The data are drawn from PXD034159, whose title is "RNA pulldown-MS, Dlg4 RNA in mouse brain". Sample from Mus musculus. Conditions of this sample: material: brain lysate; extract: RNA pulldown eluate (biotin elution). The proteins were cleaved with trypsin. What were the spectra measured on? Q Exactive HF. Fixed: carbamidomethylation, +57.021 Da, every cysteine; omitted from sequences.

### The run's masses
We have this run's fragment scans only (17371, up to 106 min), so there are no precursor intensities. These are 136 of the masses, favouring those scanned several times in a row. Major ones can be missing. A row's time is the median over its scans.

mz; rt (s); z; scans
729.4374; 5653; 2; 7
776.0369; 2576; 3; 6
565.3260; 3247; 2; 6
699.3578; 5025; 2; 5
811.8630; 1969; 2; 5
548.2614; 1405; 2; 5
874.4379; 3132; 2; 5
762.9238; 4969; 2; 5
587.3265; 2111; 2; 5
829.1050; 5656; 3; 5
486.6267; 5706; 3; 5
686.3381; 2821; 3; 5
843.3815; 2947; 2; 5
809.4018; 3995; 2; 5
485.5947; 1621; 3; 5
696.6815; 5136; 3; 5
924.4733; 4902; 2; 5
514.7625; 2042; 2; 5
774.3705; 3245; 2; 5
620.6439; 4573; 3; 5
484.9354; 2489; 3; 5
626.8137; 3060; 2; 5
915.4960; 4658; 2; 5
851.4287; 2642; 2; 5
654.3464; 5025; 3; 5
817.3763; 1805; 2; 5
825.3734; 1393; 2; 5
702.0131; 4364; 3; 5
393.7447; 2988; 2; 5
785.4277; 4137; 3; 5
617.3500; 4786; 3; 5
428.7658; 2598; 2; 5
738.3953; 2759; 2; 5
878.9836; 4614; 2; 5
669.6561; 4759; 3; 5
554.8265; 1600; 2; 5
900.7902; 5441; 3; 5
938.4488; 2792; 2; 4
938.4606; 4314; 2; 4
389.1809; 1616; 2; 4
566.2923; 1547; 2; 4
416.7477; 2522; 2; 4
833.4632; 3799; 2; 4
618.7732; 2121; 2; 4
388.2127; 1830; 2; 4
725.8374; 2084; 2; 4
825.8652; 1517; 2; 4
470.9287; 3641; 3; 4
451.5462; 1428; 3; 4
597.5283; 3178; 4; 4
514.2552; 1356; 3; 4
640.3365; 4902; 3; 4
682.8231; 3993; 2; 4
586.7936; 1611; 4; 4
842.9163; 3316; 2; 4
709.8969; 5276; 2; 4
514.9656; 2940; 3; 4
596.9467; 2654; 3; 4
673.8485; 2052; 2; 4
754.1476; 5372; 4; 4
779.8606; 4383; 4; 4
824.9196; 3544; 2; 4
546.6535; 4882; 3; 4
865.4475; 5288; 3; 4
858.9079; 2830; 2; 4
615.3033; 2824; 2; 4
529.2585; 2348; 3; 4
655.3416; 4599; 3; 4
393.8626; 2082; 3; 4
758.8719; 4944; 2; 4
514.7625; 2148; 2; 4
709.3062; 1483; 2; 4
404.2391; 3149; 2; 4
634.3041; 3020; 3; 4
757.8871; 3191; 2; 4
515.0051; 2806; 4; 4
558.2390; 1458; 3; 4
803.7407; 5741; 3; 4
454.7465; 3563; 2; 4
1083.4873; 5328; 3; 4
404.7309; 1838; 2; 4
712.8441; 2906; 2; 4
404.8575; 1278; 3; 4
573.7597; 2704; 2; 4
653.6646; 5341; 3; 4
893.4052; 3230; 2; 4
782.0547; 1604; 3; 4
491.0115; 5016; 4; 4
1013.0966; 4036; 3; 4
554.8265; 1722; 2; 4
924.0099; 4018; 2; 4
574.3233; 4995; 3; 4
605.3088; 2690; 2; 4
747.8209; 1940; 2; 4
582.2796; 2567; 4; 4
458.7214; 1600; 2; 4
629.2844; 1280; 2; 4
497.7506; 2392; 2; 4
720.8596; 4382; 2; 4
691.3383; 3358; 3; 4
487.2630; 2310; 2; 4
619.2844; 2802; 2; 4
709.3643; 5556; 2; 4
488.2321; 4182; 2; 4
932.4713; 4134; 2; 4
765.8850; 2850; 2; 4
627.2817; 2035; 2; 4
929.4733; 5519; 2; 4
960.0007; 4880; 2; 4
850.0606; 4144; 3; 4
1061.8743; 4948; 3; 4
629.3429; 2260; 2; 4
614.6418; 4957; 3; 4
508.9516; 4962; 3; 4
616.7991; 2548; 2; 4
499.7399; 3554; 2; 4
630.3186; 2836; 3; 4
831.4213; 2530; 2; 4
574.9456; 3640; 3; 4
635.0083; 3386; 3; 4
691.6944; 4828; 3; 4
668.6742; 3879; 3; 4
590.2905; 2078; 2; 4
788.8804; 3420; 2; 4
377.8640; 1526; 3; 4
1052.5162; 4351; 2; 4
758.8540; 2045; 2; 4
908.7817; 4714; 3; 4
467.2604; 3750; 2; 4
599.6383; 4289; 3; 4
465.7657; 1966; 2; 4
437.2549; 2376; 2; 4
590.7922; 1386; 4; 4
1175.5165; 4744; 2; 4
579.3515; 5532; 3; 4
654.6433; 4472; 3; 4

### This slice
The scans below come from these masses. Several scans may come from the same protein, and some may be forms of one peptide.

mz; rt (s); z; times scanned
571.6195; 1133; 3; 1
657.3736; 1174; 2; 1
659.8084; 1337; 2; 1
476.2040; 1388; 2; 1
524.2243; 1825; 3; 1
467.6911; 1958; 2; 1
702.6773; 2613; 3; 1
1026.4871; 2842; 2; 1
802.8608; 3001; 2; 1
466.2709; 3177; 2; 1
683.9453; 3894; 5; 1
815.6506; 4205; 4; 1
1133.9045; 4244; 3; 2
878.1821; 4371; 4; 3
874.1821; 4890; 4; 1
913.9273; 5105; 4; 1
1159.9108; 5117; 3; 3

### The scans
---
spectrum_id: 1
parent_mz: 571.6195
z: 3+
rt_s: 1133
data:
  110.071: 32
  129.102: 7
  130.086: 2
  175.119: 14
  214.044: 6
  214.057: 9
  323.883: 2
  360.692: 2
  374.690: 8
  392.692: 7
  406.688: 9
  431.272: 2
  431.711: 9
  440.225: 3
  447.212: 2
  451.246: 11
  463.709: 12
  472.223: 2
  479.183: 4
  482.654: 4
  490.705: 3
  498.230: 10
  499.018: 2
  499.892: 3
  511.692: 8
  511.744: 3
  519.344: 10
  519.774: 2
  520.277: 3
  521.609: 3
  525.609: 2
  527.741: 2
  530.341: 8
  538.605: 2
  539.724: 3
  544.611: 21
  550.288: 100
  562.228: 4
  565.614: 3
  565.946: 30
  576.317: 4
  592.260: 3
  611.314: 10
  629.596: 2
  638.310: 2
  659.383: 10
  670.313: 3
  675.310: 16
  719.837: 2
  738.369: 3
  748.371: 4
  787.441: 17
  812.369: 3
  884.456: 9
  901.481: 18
Candidate peptides:
- RM(+15.99)EELHNQEVQKR [0.99]
Fragment ions:
* 110.071 = imm H
* 175.119 = y1
* 406.688 = b6^2
* 431.272 = y3
* 451.246 = y7^2
* 463.709 = b7^2
* 498.230 = b4-CH4SO
* 519.774 = y8^2
* 527.741 = b8^2
* 530.341 = y4
* 550.288 = prec-CH4SO^3
* 562.228 = b4
* 565.614 = prec-H2O^3
* 565.946 = prec-NH3^3
* 576.317 = y9^2
* 592.260 = b9^2
* 611.314 = b5-CH4SO
* 659.383 = y5
* 675.310 = b5
* 748.371 = b6-CH4SO
* 787.441 = y6
* 812.369 = b6
* 884.456 = y7-NH3
* 901.481 = y7

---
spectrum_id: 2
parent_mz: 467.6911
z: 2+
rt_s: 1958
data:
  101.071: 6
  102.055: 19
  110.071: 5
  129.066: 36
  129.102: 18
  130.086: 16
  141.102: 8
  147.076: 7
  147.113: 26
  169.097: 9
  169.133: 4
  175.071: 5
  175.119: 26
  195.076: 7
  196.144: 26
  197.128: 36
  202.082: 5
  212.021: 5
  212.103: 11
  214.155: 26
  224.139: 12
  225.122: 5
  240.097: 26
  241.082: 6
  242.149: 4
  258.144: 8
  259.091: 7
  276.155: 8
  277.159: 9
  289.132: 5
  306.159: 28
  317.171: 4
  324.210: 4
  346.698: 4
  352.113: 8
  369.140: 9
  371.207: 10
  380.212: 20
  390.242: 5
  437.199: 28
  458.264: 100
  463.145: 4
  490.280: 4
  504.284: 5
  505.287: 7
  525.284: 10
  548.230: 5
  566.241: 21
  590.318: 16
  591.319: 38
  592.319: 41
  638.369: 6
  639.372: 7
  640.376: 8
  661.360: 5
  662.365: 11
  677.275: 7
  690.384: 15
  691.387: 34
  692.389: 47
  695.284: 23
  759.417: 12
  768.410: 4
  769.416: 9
Candidate peptides:
- (-17.03)-QQEEMMR [0.99]
Fragment ions:
* 101.071 = imm Q
* 102.055 = imm E
* 175.119 = y1
* 212.103 = a2
* 240.097 = b2
* 289.132 = y2-NH3
* 306.159 = y2
* 352.113 = b3-NH3
* 369.140 = b3
* 437.199 = y3
* 548.230 = y4-H2O
* 566.241 = y4
* 677.275 = y5-H2O
* 695.284 = y5

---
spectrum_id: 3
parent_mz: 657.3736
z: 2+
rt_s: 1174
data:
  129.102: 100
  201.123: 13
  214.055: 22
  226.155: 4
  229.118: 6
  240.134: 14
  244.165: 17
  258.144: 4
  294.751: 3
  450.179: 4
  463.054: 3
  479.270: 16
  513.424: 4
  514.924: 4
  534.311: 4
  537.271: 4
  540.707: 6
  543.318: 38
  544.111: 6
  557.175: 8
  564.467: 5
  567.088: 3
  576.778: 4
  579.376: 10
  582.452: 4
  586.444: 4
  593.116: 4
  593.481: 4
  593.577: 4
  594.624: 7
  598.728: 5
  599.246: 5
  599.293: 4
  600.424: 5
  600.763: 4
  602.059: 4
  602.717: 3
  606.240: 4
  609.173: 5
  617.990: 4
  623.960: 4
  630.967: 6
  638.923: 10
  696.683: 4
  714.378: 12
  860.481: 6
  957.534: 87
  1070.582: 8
Candidate peptides:
- VEKPSVQSSKPK [0.90]
Fragment ions:
* 129.102 = y1-H2O
* 201.123 = a2
* 226.155 = y2-H2O
* 229.118 = b2
* 244.165 = y2
* 479.270 = y9^2
* 534.311 = y10-H2O^2
* 543.318 = y10^2
* 860.481 = y8
* 957.534 = y9
* 1070.582 = b10

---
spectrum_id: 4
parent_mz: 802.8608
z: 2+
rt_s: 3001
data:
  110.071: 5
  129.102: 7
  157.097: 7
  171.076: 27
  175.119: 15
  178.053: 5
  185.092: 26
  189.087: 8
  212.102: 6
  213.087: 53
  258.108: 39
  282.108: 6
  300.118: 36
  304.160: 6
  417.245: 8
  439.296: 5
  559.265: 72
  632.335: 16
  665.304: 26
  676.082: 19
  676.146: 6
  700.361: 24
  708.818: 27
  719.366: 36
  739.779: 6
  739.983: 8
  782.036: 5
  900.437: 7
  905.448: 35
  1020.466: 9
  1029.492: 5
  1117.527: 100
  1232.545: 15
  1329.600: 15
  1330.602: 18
Candidate peptides:
- STSPDPDWSSQLER [0.99]
Fragment ions:
* 157.097 = internal SP-CO
* 171.076 = b2-H2O
* 175.119 = y1
* 185.092 = internal SP
* 189.087 = b2
* 213.087 = internal PD
* 258.108 = b3-H2O
* 282.108 = internal SPD-H2O
* 300.118 = internal SPD
* 304.160 = y2
* 417.245 = y3
* 559.265 = y9^2
* 632.335 = y5
* 665.304 = y11^2
* 708.818 = y12^2
* 719.366 = y6
* 905.448 = y7
* 1020.466 = y8
* 1117.527 = y9
* 1232.545 = y10
* 1329.600 = y11
* 1330.602 = y11 13C

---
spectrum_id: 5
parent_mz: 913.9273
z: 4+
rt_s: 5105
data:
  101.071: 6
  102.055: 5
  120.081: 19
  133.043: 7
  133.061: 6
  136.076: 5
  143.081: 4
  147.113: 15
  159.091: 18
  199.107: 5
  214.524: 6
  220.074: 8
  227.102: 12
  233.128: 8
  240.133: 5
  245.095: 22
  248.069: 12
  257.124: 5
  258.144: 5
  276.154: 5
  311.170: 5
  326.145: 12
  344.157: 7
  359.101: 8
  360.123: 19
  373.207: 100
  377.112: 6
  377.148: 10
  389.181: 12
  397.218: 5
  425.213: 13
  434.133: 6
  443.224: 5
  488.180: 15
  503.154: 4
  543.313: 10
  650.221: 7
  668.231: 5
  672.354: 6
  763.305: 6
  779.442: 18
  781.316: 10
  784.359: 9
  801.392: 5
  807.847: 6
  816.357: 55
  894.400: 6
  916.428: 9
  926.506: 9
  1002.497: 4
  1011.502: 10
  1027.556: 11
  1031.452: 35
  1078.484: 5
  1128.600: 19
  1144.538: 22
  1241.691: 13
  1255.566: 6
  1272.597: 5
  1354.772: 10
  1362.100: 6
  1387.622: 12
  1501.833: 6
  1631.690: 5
Candidate peptides:
- CSEGSFLLTTFPRPVTVEPM(+15.99)DQLDDEEGLPEK [0.99]
Fragment ions:
* 101.071 = imm Q
* 102.055 = imm E
* 120.081 = imm F
* 133.043 = a1
* 147.113 = y1
* 199.107 = internal EP-CO
* 220.074 = a2
* 227.102 = internal EP
* 245.095 = internal PM(+15.99)
* 248.069 = b2
* 258.144 = y2-H2O
* 276.154 = y2
* 359.101 = b3-H2O
* 360.123 = internal PM(+15.99)D
* 373.207 = y3
* 377.112 = b3
* 434.133 = b4
* 488.180 = internal PM(+15.99)DQ
* 503.154 = b5-H2O
* 543.313 = y5
* 650.221 = b6-H2O
* 668.231 = b6
* 672.354 = y6
* 763.305 = b7-H2O
* 781.316 = b7
* 784.359 = y14-CH4SO^2
* 801.392 = y7
* 807.847 = y14-NH3^2
* 816.357 = y14^2
* 894.400 = b8
* 916.428 = y8
* 1002.497 = b18-H2O^2
* 1011.502 = b18^2
* 1031.452 = y9
* 1078.484 = b10-H2O
* 1144.538 = y10
* 1255.566 = y11-NH3
* 1272.597 = y11
* 1387.622 = y12
* 1631.690 = y14

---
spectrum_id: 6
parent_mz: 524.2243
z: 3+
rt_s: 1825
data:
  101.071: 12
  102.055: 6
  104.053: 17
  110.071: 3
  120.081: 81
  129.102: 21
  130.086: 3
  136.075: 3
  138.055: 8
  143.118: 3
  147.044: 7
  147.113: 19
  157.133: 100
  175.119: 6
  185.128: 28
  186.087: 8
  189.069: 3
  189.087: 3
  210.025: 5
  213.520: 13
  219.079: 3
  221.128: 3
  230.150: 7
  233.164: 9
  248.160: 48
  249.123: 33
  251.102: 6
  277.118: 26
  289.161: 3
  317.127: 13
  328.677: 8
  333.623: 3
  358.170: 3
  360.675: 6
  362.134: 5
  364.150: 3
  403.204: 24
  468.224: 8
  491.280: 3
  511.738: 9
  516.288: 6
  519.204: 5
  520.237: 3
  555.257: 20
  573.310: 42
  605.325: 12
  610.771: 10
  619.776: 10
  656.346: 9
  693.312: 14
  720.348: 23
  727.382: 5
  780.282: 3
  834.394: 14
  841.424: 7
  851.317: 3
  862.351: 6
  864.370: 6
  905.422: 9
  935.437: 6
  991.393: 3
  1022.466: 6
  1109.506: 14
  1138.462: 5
Candidate peptides:
- MGQMAM(+15.99)GGAM(+15.99)GINNR [0.98]
Fragment ions:
* 101.071 = imm Q
* 104.053 = imm M
* 175.119 = y1
* 189.069 = b2
* 289.161 = y2
* 317.127 = b3
* 328.677 = y6-CH4SO^2
* 360.675 = y6^2
* 403.204 = y3
* 516.288 = y4
* 519.204 = b5
* 573.310 = y5
* 656.346 = y6-CH4SO
* 720.348 = y6
* 727.382 = y7-CH4SO
* 780.282 = b8
* 841.424 = y9-CH4SO
* 851.317 = b9
* 905.422 = y9

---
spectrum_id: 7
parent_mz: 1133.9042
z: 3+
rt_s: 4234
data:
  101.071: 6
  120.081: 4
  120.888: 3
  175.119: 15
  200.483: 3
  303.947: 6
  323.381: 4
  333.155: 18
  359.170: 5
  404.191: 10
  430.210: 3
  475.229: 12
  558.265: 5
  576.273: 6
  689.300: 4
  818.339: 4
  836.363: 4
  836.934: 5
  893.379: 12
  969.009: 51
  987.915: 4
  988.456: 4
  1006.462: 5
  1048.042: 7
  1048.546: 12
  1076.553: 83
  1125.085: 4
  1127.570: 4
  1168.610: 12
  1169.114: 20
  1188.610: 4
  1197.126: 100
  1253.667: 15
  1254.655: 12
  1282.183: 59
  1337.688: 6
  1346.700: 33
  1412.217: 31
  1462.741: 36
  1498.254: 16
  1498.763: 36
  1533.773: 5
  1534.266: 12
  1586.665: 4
Candidate peptides:
- FGQAATMEGIGAIGGTPPAFNRPAPGAEFAPNKR via the M+1 peak [0.90]
Fragment ions:
* 101.071 = imm Q
* 120.081 = imm F
* 175.119 = y1
* 333.155 = b3
* 404.191 = b4
* 430.210 = internal PAFN
* 475.229 = b5
* 558.265 = b6-H2O
* 576.273 = b6
* 689.300 = b7-H2O
* 818.339 = b8-H2O
* 836.363 = b8
* 893.379 = b9
* 969.009 = y18^2
* 988.456 = b10-H2O
* 1006.462 = b10
* 1048.042 = y20^2
* 1048.546 = y20^2 13C
* 1076.553 = y21^2
* 1127.570 = prec-H2O^3
* 1168.610 = y23^2
* 1169.114 = y23^2 13C
* 1188.610 = y24-NH3^2
* 1197.126 = y24^2
* 1253.667 = y25^2
* 1254.655 = y12
* 1282.183 = y26^2
* 1337.688 = y27-H2O^2
* 1346.700 = y27^2
* 1412.217 = y28^2
* 1462.741 = y29^2
* 1498.254 = y30^2
* 1498.763 = y30^2 13C
* 1533.773 = y31^2
* 1534.266 = y31^2 13C

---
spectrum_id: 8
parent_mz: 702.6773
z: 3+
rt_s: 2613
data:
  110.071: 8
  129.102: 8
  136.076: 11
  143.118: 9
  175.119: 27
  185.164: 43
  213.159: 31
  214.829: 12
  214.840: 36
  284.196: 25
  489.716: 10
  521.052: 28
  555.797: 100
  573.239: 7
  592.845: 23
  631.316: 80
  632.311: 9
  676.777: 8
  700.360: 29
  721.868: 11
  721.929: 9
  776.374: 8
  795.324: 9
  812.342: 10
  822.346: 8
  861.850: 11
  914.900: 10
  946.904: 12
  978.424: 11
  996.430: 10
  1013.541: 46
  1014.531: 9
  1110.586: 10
Candidate peptides:
- QSSHSDLGPSPPTALPSSANR [0.90]
Fragment ions:
* 110.071 = imm H
* 175.119 = y1
* 489.716 = b10-H2O^2
* 555.797 = y11^2
* 631.316 = y6
* 795.324 = b8-NH3
* 812.342 = b8
* 978.424 = b10-H2O
* 996.430 = b10
* 1013.541 = y10
* 1110.586 = y11

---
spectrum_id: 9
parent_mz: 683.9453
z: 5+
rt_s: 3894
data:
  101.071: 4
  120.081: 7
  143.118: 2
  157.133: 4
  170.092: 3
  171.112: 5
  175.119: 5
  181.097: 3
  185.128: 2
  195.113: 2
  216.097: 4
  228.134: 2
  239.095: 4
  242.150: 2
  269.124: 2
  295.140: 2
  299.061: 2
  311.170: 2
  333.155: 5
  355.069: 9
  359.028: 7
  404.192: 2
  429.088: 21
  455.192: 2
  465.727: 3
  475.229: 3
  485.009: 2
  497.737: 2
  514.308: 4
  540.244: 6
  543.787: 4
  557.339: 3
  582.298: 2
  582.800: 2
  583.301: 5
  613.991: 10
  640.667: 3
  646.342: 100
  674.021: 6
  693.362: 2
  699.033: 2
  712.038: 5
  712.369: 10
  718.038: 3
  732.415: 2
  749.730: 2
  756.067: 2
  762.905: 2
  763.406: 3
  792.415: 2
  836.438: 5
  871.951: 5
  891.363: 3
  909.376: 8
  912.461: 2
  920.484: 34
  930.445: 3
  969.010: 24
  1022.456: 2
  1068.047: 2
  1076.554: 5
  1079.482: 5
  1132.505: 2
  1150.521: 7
Candidate peptides:
- FGQAATM(+15.99)EGIGAIGGTPPAFNRPAPGAEFAPNKR via the M+1 peak [0.90]
Fragment ions:
* 101.071 = imm Q
* 120.081 = imm F
* 143.118 = internal GI-CO
* 157.133 = internal AI-CO
* 171.112 = internal GI
* 175.119 = y1
* 185.128 = internal AI
* 195.113 = internal PP
* 216.097 = internal GGT
* 228.134 = internal GIG
* 242.150 = internal IGA
* 333.155 = b3
* 404.192 = b4
* 475.229 = b5
* 514.308 = y4
* 543.787 = y10^2
* 613.991 = y17^3
* 646.342 = y18^3
* 699.033 = y20^3
* 718.038 = y21^3
* 732.415 = y6
* 762.905 = y14^2
* 763.406 = y14^2 13C
* 836.438 = y15^2
* 871.951 = y16^2
* 891.363 = b9-H2O
* 909.376 = b9
* 920.484 = y17^2
* 969.010 = y18^2
* 1022.456 = b10
* 1068.047 = y21-NH3^2
* 1076.554 = y21^2
* 1079.482 = b11
* 1132.505 = b12-H2O
* 1150.521 = b12

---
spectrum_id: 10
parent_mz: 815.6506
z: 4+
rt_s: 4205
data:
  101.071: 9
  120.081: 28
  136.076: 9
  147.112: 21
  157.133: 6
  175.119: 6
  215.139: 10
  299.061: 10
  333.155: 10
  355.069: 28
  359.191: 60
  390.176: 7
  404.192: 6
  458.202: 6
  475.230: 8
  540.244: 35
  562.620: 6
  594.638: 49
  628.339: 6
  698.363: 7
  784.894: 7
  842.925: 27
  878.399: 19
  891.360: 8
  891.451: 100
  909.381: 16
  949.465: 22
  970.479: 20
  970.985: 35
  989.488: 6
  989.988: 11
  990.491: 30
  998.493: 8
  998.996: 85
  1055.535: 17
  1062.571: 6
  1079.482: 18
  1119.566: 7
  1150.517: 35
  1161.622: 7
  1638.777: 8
Candidate peptides:
- FGQAATM(+15.99)EGIGAIGGTPPAFNRPAPGAEFAPN(+0.98)K [0.90]
Fragment ions:
* 101.071 = imm Q
* 120.081 = imm F
* 147.112 = y1
* 333.155 = b3
* 359.191 = y3
* 404.192 = b4
* 458.202 = b5-NH3
* 475.230 = b5
* 594.638 = y17^3
* 842.925 = y16^2
* 891.360 = b9-H2O
* 891.451 = y17^2
* 909.381 = b9
* 970.479 = y19^2
* 970.985 = y19^2 13C
* 989.988 = y20-H2O^2
* 990.491 = y20-NH3^2
* 998.996 = y20^2
* 1055.535 = y21^2
* 1079.482 = b11
* 1119.566 = y23^2
* 1150.517 = b12

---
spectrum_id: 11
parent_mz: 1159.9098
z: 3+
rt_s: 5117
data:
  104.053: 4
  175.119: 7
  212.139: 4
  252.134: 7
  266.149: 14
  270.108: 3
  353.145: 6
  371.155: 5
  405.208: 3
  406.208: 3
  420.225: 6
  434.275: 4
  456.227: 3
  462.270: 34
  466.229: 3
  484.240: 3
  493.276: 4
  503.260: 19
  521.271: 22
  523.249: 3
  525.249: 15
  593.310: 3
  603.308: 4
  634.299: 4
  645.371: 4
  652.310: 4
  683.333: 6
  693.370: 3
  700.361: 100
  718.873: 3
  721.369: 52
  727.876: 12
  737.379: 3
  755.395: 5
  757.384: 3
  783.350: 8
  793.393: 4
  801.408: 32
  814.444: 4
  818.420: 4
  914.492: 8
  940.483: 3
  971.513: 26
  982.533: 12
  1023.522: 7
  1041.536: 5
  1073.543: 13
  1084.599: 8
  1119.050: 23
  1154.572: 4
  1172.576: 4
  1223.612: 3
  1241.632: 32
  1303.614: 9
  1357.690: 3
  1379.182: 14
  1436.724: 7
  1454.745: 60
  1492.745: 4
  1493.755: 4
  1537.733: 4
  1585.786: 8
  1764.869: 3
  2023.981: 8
Candidate peptides:
- GAMPPAPVPPGTPAPPGPATMMPDGTLGLTPPTTER [0.99]
Fragment ions:
* 104.053 = imm M
* 175.119 = y1
* 252.134 = internal PPG
* 266.149 = internal PPA
* 270.108 = internal PDG
* 371.155 = internal PDGT
* 405.208 = y3
* 420.225 = internal PAPPG
* 462.270 = internal PPAPV
* 484.240 = internal PDGTL
* 521.271 = internal PPGTPA
* 525.249 = b6
* 603.308 = y5
* 683.333 = y6-NH3
* 693.370 = a8
* 700.361 = y6
* 718.873 = y14-H2O^2
* 721.369 = b8
* 727.876 = y14^2
* 793.393 = y15^2
* 801.408 = y7
* 818.420 = b9
* 914.492 = y8
* 971.513 = y9
* 1073.543 = b12
* 1084.599 = y10
* 1119.050 = y22^2
* 1154.572 = y23^2
* 1223.612 = b14-H2O
* 1241.632 = b14
* 1357.690 = y13
* 1379.182 = y28^2
* 1436.724 = y14-H2O
* 1454.745 = y14
* 1585.786 = y15
* 2023.981 = b22

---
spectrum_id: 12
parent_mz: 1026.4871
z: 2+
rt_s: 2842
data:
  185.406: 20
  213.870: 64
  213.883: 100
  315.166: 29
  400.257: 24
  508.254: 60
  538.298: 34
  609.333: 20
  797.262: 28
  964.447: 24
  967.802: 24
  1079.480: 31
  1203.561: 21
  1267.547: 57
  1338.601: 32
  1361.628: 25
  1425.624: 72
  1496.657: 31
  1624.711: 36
Candidate peptides:
- SGLGLGAASASTSGSGPADSVM(+15.99)R [0.90]
Fragment ions:
* 315.166 = b4
* 508.254 = y4
* 538.298 = b7-H2O
* 609.333 = b8-H2O
* 1079.480 = y11
* 1203.561 = y13-CH4SO
* 1267.547 = y13
* 1338.601 = y14
* 1361.628 = y15-CH4SO
* 1425.624 = y15
* 1496.657 = y16
* 1624.711 = y18

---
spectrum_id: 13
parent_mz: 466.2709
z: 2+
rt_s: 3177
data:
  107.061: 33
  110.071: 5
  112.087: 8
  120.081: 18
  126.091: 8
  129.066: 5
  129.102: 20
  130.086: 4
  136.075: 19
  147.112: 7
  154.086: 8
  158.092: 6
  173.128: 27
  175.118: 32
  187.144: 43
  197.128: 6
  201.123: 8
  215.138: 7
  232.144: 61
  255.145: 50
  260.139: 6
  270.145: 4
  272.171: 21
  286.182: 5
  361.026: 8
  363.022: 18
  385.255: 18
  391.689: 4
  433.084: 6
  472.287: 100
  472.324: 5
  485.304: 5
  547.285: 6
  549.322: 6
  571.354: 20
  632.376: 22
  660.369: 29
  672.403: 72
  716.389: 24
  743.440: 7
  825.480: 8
Candidate peptides:
- QAFISLPR [0.99]
Fragment ions:
* 112.087 = imm R-NH3
* 120.081 = imm F
* 158.092 = y1-NH3
* 175.118 = y1
* 255.145 = y2-NH3
* 272.171 = y2
* 385.255 = y3
* 472.287 = y4
* 547.285 = b5
* 632.376 = a6
* 660.369 = b6

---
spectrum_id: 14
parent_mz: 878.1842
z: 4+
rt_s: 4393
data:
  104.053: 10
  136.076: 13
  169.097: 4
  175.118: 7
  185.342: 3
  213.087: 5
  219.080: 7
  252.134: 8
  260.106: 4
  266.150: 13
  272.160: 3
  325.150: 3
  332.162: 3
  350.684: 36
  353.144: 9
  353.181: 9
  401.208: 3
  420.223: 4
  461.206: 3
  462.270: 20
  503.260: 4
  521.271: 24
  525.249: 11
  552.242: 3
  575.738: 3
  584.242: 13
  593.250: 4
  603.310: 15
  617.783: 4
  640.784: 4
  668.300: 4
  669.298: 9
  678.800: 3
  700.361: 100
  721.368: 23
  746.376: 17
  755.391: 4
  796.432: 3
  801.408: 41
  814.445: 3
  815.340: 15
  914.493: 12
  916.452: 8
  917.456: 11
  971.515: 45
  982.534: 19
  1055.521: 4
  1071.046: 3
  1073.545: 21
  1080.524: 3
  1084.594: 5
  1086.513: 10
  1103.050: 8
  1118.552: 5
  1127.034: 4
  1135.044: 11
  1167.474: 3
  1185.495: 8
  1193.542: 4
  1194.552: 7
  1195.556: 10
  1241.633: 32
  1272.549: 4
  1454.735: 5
Against scan 11, this peptide measures about 32.00 Da heavier. The peaks in common include scan 11's y1, y5, y6, y7, y8, y9, y10 and y14. Moved by the same mass, divided by the ion's charge: scan 11's y22^2 to 1135.044.
Candidate peptides:
- GAMPPAPVPPGTPAPPGPATM(+15.99)M(+15.99)PDGTLGLTPPTTER [0.90]
Fragment ions:
* 104.053 = imm M
* 169.097 = internal PA
* 175.118 = y1
* 213.087 = internal PD
* 252.134 = internal PPG
* 260.106 = b3
* 266.150 = internal PPA
* 272.160 = internal GTL
* 350.684 = y6^2
* 353.181 = internal PPGT
* 401.208 = y7^2
* 420.223 = internal PAPPG
* 462.270 = internal PPAPV
* 521.271 = internal PPGTPA
* 525.249 = b6
* 603.310 = y5
* 700.361 = y6
* 721.368 = b8
* 801.408 = y7
* 914.493 = y8
* 971.515 = y9
* 1073.545 = b12
* 1084.594 = y10
* 1086.513 = y21^2
* 1103.050 = y22-CH4SO^2
* 1135.044 = y22^2
* 1241.633 = b14
* 1454.735 = y14

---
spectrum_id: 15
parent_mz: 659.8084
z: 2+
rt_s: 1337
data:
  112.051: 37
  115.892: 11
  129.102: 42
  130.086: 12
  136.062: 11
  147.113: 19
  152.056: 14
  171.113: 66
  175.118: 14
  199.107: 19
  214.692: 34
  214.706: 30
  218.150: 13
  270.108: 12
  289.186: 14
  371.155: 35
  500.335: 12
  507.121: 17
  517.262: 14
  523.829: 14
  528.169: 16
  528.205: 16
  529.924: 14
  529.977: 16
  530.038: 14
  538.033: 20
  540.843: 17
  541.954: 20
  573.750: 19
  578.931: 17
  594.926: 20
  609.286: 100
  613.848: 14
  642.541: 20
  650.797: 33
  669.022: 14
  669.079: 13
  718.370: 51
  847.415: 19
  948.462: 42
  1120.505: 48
Candidate peptides:
- TPGDTEGATAEAAK [0.99]
Fragment ions:
* 129.102 = y1-H2O
* 130.086 = y1-NH3
* 147.113 = y1
* 171.113 = a2
* 199.107 = b2
* 218.150 = y2
* 270.108 = internal PGD
* 289.186 = y3
* 371.155 = b4
* 609.286 = y13^2
* 650.797 = prec-H2O^2
* 718.370 = y8
* 847.415 = y9
* 948.462 = y10
* 1120.505 = y12

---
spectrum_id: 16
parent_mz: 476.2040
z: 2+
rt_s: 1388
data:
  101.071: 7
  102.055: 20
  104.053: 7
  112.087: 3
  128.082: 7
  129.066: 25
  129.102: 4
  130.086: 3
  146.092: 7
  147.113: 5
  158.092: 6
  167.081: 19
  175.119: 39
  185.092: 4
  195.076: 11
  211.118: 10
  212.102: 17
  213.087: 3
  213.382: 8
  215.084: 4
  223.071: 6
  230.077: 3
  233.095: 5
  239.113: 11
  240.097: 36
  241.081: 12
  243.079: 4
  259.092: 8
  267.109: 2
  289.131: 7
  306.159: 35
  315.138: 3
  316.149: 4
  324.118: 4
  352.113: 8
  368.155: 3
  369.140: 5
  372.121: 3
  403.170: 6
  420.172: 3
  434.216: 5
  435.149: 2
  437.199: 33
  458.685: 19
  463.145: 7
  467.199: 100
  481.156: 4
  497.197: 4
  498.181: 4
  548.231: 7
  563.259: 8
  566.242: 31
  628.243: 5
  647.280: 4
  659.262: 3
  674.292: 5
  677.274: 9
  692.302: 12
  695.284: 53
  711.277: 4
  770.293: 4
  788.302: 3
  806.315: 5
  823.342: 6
Compared with scan 2, this peptide measures about 17.03 Da heavier. The peaks in common include scan 2's y1, y2, y3, y4 and y5.
Candidate peptides:
- QQEEMMR [0.99]
Fragment ions:
* 101.071 = a1
* 102.055 = imm E
* 104.053 = imm M
* 112.087 = imm R-NH3
* 158.092 = y1-NH3
* 175.119 = y1
* 239.113 = b2-H2O
* 240.097 = b2-NH3
* 241.081 = internal EE-H2O
* 259.092 = internal EE
* 289.131 = y2-NH3
* 306.159 = y2
* 368.155 = b3-H2O
* 369.140 = b3-NH3
* 403.170 = y6-H2O^2
* 420.172 = y3-NH3
* 437.199 = y3
* 467.199 = prec-H2O^2
* 497.197 = b4-H2O
* 498.181 = b4-NH3
* 548.231 = y4-H2O
* 566.242 = y4
* 628.243 = b5-H2O
* 677.274 = y5-H2O
* 695.284 = y5
* 806.315 = y6-NH3
* 823.342 = y6

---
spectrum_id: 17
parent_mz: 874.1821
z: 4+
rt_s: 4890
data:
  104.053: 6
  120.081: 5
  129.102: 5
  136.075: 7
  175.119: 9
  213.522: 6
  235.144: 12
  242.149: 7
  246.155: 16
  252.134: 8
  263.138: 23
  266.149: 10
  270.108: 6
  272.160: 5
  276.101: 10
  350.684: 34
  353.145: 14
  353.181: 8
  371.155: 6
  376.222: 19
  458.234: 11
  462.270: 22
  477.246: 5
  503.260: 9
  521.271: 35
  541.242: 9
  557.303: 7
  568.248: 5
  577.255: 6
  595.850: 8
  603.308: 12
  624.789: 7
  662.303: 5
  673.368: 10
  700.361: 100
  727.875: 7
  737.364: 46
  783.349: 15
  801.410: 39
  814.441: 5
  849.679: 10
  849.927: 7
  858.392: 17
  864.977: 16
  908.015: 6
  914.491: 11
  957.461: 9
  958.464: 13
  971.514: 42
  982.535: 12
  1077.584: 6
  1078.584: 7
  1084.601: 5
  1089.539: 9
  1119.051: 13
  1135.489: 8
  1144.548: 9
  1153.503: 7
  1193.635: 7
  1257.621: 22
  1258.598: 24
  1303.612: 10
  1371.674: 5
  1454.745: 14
Relative to scan 14, this peptide measures about 16.01 Da lighter. Recurring here: scan 14's y5, y6, y6^2, y7, y8, y9, y10 and y14.
Candidate peptides:
- GAM(+15.99)PPAPVPPGTPAPPGPATMMPDGTLGLTPPTTER [0.90]
Fragment ions:
* 104.053 = imm M
* 175.119 = y1
* 252.134 = internal PPG
* 266.149 = internal PPA
* 270.108 = internal PDG
* 272.160 = internal GTL
* 276.101 = b3
* 350.684 = y6^2
* 353.181 = internal PPGT
* 371.155 = internal PDGT
* 462.270 = internal PPAPV
* 477.246 = b6-CH4SO
* 521.271 = internal PPGTPA
* 541.242 = b6
* 603.308 = y5
* 673.368 = b8-CH4SO
* 700.361 = y6
* 727.875 = y14^2
* 737.364 = b8
* 801.410 = y7
* 914.491 = y8
* 971.514 = y9
* 1084.601 = y10
* 1089.539 = b12
* 1119.051 = y22^2
* 1193.635 = b14-CH4SO
* 1257.621 = b14
* 1454.745 = y14

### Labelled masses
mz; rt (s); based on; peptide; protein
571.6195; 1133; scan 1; RM(+15.99)EELHNQEVQKR; Nono
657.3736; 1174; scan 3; VEKPSVQSSKPK; Map6
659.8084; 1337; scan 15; TPGDTEGATAEAAK; Cttnbp2
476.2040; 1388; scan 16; QQEEMMR; Nono
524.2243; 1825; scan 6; MGQMAM(+15.99)GGAM(+15.99)GINNR; Nono
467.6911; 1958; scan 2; (-17.03)-QQEEMMR; Nono
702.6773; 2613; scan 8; QSSHSDLGPSPPTALPSSANR; Cttnbp2
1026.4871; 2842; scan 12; SGLGLGAASASTSGSGPADSVM(+15.99)R; Map6
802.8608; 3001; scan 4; STSPDPDWSSQLER; Synpo2
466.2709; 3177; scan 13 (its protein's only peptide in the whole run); QAFISLPR; Nckap1l (rests on one peptide)
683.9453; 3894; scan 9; FGQAATM(+15.99)EGIGAIGGTPPAFNRPAPGAEFAPNKR via the M+1 peak; Nono
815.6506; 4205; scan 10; FGQAATM(+15.99)EGIGAIGGTPPAFNRPAPGAEFAPN(+0.98)K; Nono
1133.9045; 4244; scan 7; FGQAATMEGIGAIGGTPPAFNRPAPGAEFAPNKR via the M+1 peak; Nono
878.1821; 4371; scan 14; GAMPPAPVPPGTPAPPGPATM(+15.99)M(+15.99)PDGTLGLTPPTTER; Nono
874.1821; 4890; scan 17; GAM(+15.99)PPAPVPPGTPAPPGPATMMPDGTLGLTPPTTER; Nono
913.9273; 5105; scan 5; CSEGSFLLTTFPRPVTVEPM(+15.99)DQLDDEEGLPEK; Nono
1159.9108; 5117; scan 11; GAMPPAPVPPGTPAPPGPATMMPDGTLGLTPPTTER; Nono

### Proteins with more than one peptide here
- Scans 1, 2, 5, 6, 7, 9, 10, 11, 14, 16 and 17: 7 peptides of Non-POU domain-containing octamer-binding protein (Nono, Q99K48). These scans cover residues 210-241, 327-339, 360-366 and 386-470 of its 473 residues.
- Scans 3 and 12: 2 peptides of Microtubule-associated protein 6 (Map6, Q7TSJ2). These scans cover residues 98-120 and 503-514 of its 906 residues.
- Scans 8 and 15: 2 peptides of Cortactin-binding protein 2 (Cttnbp2, B9EJA2). These scans cover residues 15-28 and 358-378 of its 1648 residues.